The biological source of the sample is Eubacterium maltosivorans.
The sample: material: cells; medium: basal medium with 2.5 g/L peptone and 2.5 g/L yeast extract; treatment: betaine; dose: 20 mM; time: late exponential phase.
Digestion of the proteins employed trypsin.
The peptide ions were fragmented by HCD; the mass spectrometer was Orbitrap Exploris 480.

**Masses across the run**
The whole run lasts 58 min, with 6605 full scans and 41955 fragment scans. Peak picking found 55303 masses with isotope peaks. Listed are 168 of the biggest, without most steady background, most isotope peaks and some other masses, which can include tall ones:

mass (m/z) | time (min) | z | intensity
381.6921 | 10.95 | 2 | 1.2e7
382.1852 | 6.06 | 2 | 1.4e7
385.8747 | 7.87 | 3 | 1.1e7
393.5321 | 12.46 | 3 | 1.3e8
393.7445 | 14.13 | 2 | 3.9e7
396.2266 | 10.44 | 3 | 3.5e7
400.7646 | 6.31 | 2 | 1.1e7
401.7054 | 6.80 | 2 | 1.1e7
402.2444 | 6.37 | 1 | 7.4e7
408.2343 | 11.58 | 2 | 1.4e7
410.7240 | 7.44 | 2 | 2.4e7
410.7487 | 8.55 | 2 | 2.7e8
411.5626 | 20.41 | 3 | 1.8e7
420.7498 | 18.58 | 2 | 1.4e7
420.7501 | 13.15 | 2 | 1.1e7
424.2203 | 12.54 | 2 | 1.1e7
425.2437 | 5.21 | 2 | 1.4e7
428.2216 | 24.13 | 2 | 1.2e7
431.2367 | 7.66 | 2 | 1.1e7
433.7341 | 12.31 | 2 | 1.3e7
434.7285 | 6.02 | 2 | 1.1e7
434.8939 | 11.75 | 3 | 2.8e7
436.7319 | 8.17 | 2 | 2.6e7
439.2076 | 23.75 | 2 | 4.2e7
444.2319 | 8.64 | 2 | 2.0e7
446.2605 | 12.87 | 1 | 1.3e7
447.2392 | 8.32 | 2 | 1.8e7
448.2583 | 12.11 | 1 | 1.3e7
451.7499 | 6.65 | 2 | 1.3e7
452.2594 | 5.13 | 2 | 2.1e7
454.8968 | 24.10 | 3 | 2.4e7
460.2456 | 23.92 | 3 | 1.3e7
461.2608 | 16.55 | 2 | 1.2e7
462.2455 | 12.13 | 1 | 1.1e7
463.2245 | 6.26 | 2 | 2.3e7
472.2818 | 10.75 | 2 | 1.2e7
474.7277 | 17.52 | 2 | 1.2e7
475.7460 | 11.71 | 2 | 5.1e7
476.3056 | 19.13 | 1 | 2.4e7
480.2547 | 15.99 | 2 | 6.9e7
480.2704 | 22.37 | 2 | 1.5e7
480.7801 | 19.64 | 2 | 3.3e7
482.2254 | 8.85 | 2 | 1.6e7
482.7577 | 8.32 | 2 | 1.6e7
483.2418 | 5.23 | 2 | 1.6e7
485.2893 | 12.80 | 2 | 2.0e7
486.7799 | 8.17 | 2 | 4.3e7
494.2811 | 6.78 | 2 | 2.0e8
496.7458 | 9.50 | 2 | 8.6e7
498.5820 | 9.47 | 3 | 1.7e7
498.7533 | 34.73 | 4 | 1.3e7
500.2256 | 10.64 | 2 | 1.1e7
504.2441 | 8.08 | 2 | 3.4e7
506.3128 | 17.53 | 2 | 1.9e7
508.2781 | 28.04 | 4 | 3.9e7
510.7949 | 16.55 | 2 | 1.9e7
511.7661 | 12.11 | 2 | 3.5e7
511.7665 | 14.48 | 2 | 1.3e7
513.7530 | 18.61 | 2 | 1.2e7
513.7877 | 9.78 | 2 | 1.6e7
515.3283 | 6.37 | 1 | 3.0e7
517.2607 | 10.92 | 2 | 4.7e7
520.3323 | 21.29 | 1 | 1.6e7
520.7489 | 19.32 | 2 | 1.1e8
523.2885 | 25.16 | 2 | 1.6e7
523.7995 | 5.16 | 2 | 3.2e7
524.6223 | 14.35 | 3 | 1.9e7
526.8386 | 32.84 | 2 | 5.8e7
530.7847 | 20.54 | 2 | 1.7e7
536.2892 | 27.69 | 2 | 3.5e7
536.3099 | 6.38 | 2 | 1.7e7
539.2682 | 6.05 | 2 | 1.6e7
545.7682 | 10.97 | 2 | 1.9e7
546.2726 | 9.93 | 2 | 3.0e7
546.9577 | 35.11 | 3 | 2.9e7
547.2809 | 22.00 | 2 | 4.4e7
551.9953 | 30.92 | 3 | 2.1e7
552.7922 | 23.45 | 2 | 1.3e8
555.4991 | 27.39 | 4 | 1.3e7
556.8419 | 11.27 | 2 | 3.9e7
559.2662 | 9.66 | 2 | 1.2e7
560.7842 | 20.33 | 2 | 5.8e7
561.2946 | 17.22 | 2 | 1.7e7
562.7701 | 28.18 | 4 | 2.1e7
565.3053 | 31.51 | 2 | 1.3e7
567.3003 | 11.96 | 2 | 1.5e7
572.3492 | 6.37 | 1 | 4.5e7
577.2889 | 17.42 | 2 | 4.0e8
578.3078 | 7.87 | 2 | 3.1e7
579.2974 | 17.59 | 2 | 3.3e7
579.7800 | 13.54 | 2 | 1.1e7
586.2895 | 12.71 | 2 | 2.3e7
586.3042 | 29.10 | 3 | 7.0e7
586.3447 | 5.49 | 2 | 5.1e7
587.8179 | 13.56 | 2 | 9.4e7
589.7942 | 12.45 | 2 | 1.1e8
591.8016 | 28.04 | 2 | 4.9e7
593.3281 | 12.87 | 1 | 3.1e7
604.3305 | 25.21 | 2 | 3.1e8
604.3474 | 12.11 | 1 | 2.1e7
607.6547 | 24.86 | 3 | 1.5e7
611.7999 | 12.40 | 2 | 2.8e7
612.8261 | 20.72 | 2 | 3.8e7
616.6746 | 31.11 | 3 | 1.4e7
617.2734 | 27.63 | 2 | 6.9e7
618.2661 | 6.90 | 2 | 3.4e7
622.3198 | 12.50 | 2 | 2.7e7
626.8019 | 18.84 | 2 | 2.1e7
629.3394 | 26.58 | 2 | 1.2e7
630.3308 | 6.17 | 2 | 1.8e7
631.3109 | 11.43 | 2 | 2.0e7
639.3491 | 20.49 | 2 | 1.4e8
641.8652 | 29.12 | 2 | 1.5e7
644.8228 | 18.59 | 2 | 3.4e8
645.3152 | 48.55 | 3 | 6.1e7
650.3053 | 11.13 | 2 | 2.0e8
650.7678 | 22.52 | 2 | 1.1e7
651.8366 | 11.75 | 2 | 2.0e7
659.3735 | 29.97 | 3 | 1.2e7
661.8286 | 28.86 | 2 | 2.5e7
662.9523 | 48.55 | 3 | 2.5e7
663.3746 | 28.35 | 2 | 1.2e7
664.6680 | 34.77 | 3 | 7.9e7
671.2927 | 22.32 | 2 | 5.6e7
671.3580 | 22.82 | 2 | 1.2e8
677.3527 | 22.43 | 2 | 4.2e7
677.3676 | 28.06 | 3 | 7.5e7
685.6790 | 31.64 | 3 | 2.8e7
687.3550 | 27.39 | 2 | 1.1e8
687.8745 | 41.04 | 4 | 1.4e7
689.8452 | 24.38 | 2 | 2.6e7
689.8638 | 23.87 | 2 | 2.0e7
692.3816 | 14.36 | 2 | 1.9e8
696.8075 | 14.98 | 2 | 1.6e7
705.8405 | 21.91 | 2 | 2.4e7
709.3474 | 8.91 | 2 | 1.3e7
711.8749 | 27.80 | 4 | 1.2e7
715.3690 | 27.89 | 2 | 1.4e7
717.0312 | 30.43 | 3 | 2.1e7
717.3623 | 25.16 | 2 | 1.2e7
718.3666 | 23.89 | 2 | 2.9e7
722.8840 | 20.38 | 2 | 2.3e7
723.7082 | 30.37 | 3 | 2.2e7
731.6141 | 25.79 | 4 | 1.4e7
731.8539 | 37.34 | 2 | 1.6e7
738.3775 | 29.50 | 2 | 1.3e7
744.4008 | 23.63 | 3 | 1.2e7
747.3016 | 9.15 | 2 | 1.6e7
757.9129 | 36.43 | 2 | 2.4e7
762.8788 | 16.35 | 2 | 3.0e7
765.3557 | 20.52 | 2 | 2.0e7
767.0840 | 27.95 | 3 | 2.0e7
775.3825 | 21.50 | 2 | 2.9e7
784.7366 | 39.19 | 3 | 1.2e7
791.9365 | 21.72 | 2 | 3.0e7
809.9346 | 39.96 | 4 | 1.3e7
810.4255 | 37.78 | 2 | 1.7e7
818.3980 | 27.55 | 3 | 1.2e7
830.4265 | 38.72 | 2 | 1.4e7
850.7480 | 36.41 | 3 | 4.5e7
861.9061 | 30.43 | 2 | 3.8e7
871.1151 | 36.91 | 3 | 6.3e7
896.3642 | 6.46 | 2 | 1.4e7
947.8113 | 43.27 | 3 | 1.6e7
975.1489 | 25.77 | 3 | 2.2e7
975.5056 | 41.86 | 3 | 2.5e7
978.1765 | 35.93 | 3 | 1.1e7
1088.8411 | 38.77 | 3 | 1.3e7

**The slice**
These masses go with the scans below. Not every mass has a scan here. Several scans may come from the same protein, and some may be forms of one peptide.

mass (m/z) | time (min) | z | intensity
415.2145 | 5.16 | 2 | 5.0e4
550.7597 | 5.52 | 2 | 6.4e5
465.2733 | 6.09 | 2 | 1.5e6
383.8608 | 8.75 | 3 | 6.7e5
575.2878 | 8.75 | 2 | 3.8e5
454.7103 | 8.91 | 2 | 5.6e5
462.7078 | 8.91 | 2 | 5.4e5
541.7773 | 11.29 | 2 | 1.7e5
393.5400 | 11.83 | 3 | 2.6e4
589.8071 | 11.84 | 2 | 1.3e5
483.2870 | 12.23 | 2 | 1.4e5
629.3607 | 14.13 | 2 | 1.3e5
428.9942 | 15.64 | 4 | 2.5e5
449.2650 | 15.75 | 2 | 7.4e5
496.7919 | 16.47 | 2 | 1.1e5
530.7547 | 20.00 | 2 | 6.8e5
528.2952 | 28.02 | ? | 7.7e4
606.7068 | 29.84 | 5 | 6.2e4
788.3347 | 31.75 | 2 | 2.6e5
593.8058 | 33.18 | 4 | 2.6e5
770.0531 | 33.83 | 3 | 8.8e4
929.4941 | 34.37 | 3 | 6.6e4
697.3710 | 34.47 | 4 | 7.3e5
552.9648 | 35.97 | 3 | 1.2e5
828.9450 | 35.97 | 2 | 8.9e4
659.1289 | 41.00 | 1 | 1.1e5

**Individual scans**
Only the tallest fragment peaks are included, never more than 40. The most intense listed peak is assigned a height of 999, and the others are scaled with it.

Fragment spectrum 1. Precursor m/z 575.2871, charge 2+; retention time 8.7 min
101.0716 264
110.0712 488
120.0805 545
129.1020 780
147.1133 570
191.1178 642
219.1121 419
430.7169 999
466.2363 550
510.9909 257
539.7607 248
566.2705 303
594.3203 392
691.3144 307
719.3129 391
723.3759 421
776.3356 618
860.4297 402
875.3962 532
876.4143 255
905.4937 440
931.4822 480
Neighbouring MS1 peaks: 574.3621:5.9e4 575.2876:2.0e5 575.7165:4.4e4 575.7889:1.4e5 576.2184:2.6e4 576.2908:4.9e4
Annotated peaks:
  147.1133 y1
  594.3203 y5
  723.3759 y6
  860.4297 y7
  430.7169 y7^2
  466.2363 y8^2
  539.7607 y9^2
  219.1121 b2
  719.3129 b6
  776.3356 b7
  875.3962 b8
  129.1020 y1-H2O
  191.1178 a2
  691.3144 a6
  101.0716 imm(Q)
  110.0712 imm(H)
  120.0805 imm(F)
What it could be: {"AFAHEYGVQK": "high, 99%"}

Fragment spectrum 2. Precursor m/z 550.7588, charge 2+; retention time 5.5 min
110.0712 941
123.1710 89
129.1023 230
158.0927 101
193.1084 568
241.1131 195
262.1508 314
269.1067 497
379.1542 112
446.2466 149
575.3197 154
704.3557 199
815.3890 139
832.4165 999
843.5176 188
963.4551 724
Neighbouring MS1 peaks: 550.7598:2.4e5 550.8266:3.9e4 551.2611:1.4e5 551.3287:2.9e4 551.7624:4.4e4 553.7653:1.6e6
Annotated peaks:
  262.1508 y2
  575.3197 y5
  704.3557 y6
  832.4165 y7
  963.4551 y8
  269.1067 b2
  158.0927 y1-NH3
  815.3890 y7-NH3
  379.1542 b3-H2O
  241.1131 a2
  110.0712 imm(H)
What it could be: {"HMQEAIESR": "high, 99%"}

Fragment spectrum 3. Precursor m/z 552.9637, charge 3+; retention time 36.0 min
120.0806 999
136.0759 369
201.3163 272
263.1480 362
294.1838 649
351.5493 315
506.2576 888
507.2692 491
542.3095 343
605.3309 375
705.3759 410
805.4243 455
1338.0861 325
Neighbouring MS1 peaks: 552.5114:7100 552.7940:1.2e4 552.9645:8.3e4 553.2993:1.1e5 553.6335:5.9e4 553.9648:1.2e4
Annotated peaks:
  294.1838 y2
  506.2576 y4
  605.3309 y5
  542.3095 b4
  705.3759 b5
  263.1480 b4-NH3^2
  120.0806 imm(F)
  136.0759 imm(Y)
What it could be: {"KVWQYFTVVPDFK": "fairly high, 90%"}

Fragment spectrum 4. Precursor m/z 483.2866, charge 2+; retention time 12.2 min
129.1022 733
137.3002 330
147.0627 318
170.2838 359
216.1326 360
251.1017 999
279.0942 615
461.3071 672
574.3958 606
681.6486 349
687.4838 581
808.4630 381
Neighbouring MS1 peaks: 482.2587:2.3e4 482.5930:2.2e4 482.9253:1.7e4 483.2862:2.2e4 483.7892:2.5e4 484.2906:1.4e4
Annotated peaks:
  461.3071 y4
  574.3958 y5
  687.4838 y6
  279.0942 b2
  129.1022 y1-H2O
  251.1017 a2
  216.1326 internal-SK
What it could be: {"DYLIVSKK": "fairly high, 90%"}

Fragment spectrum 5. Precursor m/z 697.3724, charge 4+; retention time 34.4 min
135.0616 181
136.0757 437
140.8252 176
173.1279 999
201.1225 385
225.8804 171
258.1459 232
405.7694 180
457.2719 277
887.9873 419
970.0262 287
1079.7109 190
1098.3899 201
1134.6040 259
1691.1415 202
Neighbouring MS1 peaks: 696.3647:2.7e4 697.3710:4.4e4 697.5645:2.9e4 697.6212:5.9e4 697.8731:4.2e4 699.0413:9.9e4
Annotated peaks:
  457.2719 y4
  887.9873 y16^2
  201.1225 b2
  258.1459 b3
  173.1279 a2
  136.0757 imm(Y)
What it could be: {"SLGVYSEIYPHDITKAELEALPNVK": "low, 60%"}

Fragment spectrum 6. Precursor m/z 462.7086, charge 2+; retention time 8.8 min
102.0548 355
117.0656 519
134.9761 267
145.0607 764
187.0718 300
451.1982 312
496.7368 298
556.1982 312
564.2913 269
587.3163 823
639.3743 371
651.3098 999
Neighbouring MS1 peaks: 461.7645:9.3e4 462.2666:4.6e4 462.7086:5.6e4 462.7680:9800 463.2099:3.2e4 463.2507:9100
Annotated peaks:
  451.1982 y3
  564.2913 y4
  651.3098 y5
  145.0607 b2
  587.3163 y5-CH4SO
  117.0656 a2
  187.0718 internal-GE
  102.0548 imm(E)
What it could be: {"SGESIM(ox)ER": "high, 99%"}

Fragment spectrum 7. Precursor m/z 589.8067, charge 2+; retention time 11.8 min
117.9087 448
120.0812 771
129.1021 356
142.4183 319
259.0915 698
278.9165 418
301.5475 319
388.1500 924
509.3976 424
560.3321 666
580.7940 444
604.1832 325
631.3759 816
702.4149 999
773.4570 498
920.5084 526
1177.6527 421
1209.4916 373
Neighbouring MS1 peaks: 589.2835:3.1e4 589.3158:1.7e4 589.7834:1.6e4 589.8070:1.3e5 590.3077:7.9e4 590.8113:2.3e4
Annotated peaks:
  560.3321 y5
  631.3759 y6
  702.4149 y7
  773.4570 y8
  920.5084 y9
  259.0915 b2
  129.1021 y1-H2O
  388.1500 b3-H2O
  580.7940 p-H2O^2
  120.0812 imm(F)
What it could be: {"EEFAAAGLDKK": "high, 99%"}

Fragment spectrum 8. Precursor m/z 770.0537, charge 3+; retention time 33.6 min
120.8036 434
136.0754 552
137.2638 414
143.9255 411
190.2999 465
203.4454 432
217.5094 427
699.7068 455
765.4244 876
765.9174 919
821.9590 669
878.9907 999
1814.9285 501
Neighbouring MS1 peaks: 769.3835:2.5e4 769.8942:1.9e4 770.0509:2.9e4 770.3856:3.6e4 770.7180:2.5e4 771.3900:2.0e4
Annotated peaks:
  765.4244 y13^2
  821.9590 y14^2
  878.9907 y15^2
  136.0754 imm(Y)
What it could be: {"EDGSYNIETALVVVEDDRKR": "low, 60%"}

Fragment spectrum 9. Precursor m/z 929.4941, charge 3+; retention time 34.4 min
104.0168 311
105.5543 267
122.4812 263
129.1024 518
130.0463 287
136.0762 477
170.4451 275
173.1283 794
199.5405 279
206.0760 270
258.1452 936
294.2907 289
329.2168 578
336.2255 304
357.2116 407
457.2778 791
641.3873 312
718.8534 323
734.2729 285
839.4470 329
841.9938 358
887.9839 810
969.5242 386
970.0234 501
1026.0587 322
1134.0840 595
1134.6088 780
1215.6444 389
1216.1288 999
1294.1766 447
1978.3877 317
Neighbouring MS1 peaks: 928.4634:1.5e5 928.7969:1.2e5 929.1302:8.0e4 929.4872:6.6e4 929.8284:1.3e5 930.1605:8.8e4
Annotated peaks:
  457.2778 y4
  641.3873 y6
  839.4470 y15^2
  887.9839 y16^2
  969.5242 y17^2
  1026.0587 y18^2
  1134.0840 y20^2
  1215.6444 y21^2
  258.1452 b3
  357.2116 b4
  129.1024 y1-H2O
  173.1283 a2
  329.2168 a4
  136.0762 imm(Y)
  970.0234 y17^2 13C
What it could be: {"SLGVYSEIYPHDITKAELEALPNVK": "fairly high, 90%"}

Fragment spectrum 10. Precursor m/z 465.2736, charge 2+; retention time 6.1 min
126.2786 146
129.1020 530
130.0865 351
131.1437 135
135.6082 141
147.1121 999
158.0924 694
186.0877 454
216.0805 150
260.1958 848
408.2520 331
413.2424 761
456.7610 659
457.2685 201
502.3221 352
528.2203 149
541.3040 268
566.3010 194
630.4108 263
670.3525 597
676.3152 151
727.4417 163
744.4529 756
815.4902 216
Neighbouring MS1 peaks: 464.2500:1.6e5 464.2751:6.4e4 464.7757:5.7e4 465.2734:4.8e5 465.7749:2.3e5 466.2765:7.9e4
Annotated peaks:
  147.1121 y1
  260.1958 y2
  502.3221 y4
  630.4108 y5
  744.4529 y6
  815.4902 y7
  408.2520 y7^2
  186.0877 b2
  541.3040 b5
  670.3525 b6
  129.1020 y1-H2O
  130.0865 y1-NH3
  727.4417 y6-NH3
  158.0924 a2
  456.7610 p-NH3^2
What it could be: {"NANKIEIK": "high, 99%"}

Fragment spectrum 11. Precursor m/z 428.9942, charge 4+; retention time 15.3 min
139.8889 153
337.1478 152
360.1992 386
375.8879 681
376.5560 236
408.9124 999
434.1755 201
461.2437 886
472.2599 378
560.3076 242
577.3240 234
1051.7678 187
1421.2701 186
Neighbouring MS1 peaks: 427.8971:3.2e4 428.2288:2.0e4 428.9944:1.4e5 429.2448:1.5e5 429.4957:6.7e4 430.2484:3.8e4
Annotated peaks:
  360.1992 y3
  461.2437 y4
  560.3076 y5
  472.2599 b7^2
  577.3240 b9^2
What it could be: {"FRREPEKPLVTGQR": "fairly high, 90%"}

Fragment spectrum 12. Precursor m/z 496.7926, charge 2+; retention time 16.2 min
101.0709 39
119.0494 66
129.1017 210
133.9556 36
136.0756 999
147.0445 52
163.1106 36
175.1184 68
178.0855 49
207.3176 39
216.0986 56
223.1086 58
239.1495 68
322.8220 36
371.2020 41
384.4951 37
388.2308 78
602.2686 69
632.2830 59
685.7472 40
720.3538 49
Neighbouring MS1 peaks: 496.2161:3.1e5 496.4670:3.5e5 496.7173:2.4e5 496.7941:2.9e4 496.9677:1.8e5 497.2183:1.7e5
Annotated peaks: no assignments
What it could be: none found

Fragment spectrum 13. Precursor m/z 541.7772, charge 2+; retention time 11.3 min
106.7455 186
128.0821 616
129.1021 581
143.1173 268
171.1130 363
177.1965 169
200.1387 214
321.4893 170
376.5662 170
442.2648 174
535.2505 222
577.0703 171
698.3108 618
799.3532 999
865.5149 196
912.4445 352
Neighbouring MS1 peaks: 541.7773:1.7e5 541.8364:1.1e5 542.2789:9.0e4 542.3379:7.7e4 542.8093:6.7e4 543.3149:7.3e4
Annotated peaks:
  535.2505 y5
  698.3108 y6
  799.3532 y7
  912.4445 y8
  171.1130 b2
  143.1173 a2
What it could be: {"AVITYTSDGR": "fairly high, 90%"}

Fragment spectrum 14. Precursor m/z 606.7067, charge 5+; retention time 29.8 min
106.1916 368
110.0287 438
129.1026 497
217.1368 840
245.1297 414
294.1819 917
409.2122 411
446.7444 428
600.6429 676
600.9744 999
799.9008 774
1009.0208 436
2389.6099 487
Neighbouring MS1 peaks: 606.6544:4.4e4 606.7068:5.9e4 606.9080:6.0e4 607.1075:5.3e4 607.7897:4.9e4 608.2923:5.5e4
Annotated peaks:
  294.1819 y2
  409.2122 y3
  446.7444 y8^2
  799.9008 y14^2
  245.1297 b2
  129.1026 y1-H2O
  217.1368 a2
What it could be: {"MLQQGTKAPDFTLPDKDNHPVSLSDFK": "low, 60%"}

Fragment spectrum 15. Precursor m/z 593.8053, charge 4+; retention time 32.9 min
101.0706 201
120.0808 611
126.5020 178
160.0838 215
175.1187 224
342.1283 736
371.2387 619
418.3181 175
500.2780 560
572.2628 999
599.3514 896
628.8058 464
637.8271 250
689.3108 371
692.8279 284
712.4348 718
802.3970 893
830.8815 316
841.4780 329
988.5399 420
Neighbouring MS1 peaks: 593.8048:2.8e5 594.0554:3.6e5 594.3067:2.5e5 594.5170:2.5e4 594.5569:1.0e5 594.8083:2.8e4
Annotated peaks:
  175.1187 y1
  371.2387 y3
  500.2780 y4
  599.3514 y5
  712.4348 y6
  841.4780 y7
  988.5399 y8
  689.3108 b7
  802.3970 b8
  572.2628 b11^2
  628.8058 b12^2
  692.8279 b13^2
  830.8815 b15^2
  342.1283 internal-PED
  101.0706 imm(Q)
  120.0808 imm(F)
What it could be: {"SHHNVGGLPEDLQFELVEPVR": "high, 99%"}

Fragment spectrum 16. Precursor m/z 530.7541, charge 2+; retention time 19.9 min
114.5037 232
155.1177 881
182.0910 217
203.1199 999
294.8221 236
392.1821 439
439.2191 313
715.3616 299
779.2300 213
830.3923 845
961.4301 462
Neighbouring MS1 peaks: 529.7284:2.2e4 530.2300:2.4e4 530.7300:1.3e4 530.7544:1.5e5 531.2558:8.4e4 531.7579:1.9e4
Annotated peaks:
  439.2191 y3
  715.3616 y5
  830.3923 y6
  961.4301 y7
  203.1199 a2
  392.1821 internal-DYL
What it could be: {"VMDYLYEK": "high, 99%"}

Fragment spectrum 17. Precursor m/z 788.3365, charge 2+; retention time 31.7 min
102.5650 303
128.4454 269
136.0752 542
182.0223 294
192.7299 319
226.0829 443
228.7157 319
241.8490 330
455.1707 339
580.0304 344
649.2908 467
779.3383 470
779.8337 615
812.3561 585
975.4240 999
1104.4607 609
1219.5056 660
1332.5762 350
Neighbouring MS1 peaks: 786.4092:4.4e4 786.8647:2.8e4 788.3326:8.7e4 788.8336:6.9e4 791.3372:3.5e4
Annotated peaks:
  649.2908 y5
  812.3561 y6
  975.4240 y7
  1104.4607 y8
  1219.5056 y9
  1332.5762 y10
  226.0829 b2-H2O
  455.1707 b4-NH3
  779.3383 p-H2O^2
  779.8337 p-NH3^2
  136.0752 imm(Y)
What it could be: {"QDIDEYYDDLMR": "high, 99%"}

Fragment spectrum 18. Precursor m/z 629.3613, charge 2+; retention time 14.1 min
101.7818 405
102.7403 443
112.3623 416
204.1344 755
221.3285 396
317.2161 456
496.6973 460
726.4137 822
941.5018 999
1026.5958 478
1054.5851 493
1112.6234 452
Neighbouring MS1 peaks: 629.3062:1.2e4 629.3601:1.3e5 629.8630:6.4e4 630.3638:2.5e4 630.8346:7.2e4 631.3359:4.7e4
Annotated peaks:
  204.1344 y2
  317.2161 y3
  726.4137 b6
  941.5018 b9
  1054.5851 b10
  1026.5958 a10
What it could be: {"LREIVDSGAIGK": "fairly high, 90%"}

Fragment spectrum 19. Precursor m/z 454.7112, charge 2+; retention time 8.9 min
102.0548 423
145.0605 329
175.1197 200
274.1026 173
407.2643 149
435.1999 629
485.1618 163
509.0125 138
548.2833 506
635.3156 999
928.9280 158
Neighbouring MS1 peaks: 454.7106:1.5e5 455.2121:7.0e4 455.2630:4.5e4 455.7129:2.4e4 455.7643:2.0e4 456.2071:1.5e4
Compared with scan 6, this peptide measures about 15.99 Da lighter. The peaks in common include that scan's b2. Moved by the same mass: that scan's y3 to 435.1999, y4 to 548.2833, y5 to 635.3156.
Annotated peaks:
  175.1197 y1
  435.1999 y3
  548.2833 y4
  635.3156 y5
  145.0605 b2
  274.1026 b3
  102.0548 imm(E)
What it could be: {"SGESIMER": "high, 99%"}

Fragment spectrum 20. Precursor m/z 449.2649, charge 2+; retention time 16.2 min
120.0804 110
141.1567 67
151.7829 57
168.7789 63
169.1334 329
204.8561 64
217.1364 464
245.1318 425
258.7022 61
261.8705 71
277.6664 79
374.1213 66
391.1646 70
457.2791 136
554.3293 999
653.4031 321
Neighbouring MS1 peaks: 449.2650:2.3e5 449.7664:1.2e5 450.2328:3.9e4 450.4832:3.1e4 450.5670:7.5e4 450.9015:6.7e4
Annotated peaks:
  457.2791 y4
  554.3293 y5
  277.6664 y5^2
  653.4031 y6
  245.1318 b2
  217.1364 a2
What it could be: {"LMVPPNVK": "fairly high, 90%"}

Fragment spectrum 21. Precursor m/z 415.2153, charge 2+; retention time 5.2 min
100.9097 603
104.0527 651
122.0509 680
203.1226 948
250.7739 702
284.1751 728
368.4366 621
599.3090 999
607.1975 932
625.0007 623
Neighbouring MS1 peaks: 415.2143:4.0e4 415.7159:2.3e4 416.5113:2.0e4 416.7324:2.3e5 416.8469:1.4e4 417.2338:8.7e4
Annotated peaks:
  284.1751 y2
  599.3090 y5
  203.1226 a2
  104.0527 imm(M)
What it could be: {"MVDVTHK": "medium, 80%"}

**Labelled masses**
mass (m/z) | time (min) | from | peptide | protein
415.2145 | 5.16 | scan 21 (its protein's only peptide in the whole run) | MVDVTHK (uncertain) | moaC, if the peptide is right (rests on one peptide)
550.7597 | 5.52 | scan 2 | HMQEAIESR | Gfo/Idh/MocA family oxidoreductase (A0A4P9C6W1)
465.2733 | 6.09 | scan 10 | NANKIEIK | rplW
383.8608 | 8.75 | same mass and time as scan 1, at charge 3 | AFAHEYGVQK | Gfo/Idh/MocA family oxidoreductase (A0A4P9C6W1)
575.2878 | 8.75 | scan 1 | AFAHEYGVQK | Gfo/Idh/MocA family oxidoreductase (A0A4P9C6W1)
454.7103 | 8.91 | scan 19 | SGESIMER | atpA
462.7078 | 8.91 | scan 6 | SGESIM(ox)ER | atpA
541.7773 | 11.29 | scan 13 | AVITYTSDGR | Gfo/Idh/MocA family oxidoreductase (A0A4P9C6W1)
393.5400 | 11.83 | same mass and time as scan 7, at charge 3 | EEFAAAGLDKK | GMP synthase (glutamine-hydrolyzing) (A0A4V1GM36)
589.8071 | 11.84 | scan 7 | EEFAAAGLDKK | GMP synthase (glutamine-hydrolyzing) (A0A4V1GM36)
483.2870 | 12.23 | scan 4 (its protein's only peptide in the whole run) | DYLIVSKK | ACT domain-containing protein (A0A4P9C6X0) (rests on one peptide)
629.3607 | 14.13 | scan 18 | LREIVDSGAIGK | Gfo/Idh/MocA family oxidoreductase (A0A4P9C6W1)
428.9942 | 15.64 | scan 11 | FRREPEKPLVTGQR | atpA
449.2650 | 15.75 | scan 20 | LMVPPNVK | atpA
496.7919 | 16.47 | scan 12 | unknown | -
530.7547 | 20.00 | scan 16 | VMDYLYEK | atpA
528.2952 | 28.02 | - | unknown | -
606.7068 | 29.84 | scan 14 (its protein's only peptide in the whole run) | MLQQGTKAPDFTLPDKDNHPVSLSDFK (uncertain) | thioredoxin-dependent peroxiredoxin (A0A4P9CCP9), if the peptide is right (rests on one peptide)
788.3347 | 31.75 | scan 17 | QDIDEYYDDLMR | atpA
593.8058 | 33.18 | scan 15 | SHHNVGGLPEDLQFELVEPVR | GMP synthase (glutamine-hydrolyzing) (A0A4V1GM36)
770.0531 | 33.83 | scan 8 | EDGSYNIETALVVVEDDRKR (uncertain) | atpA, if the peptide is right
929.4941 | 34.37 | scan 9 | SLGVYSEIYPHDITKAELEALPNVK | GMP synthase (glutamine-hydrolyzing) (A0A4V1GM36)
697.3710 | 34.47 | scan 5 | SLGVYSEIYPHDITKAELEALPNVK (uncertain) | GMP synthase (glutamine-hydrolyzing) (A0A4V1GM36), if the peptide is right
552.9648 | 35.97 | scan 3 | KVWQYFTVVPDFK | GMP synthase (glutamine-hydrolyzing) (A0A4V1GM36)
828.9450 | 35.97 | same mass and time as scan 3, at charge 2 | KVWQYFTVVPDFK | GMP synthase (glutamine-hydrolyzing) (A0A4V1GM36)
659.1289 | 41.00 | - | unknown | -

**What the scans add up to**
- Scans 1, 2, 13 and 18: 4 peptides of Gfo/Idh/MocA family oxidoreductase (CPZ25_003005, A0A4P9C6W1). These scans cover residues 42-51, 133-144, 257-266 and 285-293 of its 323 residues.
- Scans 3, 7, 9 and 15: 4 peptides of GMP synthase (glutamine-hydrolyzing) (CPZ25_011430, A0A4V1GM36). These scans cover residues 25-49, 267-287 and 343-365 of its 435 residues. Scan 5 may belong here too.
- Scans 6, 11, 16, 17, 19 and 20: 5 peptides of V-type ATP synthase alpha chain (atpA, A0A4P9C5I3). These scans cover residues 155-162, 209-222, 289-296, 530-537 and 580-591 of its 595 residues. Scan 8 may belong here too.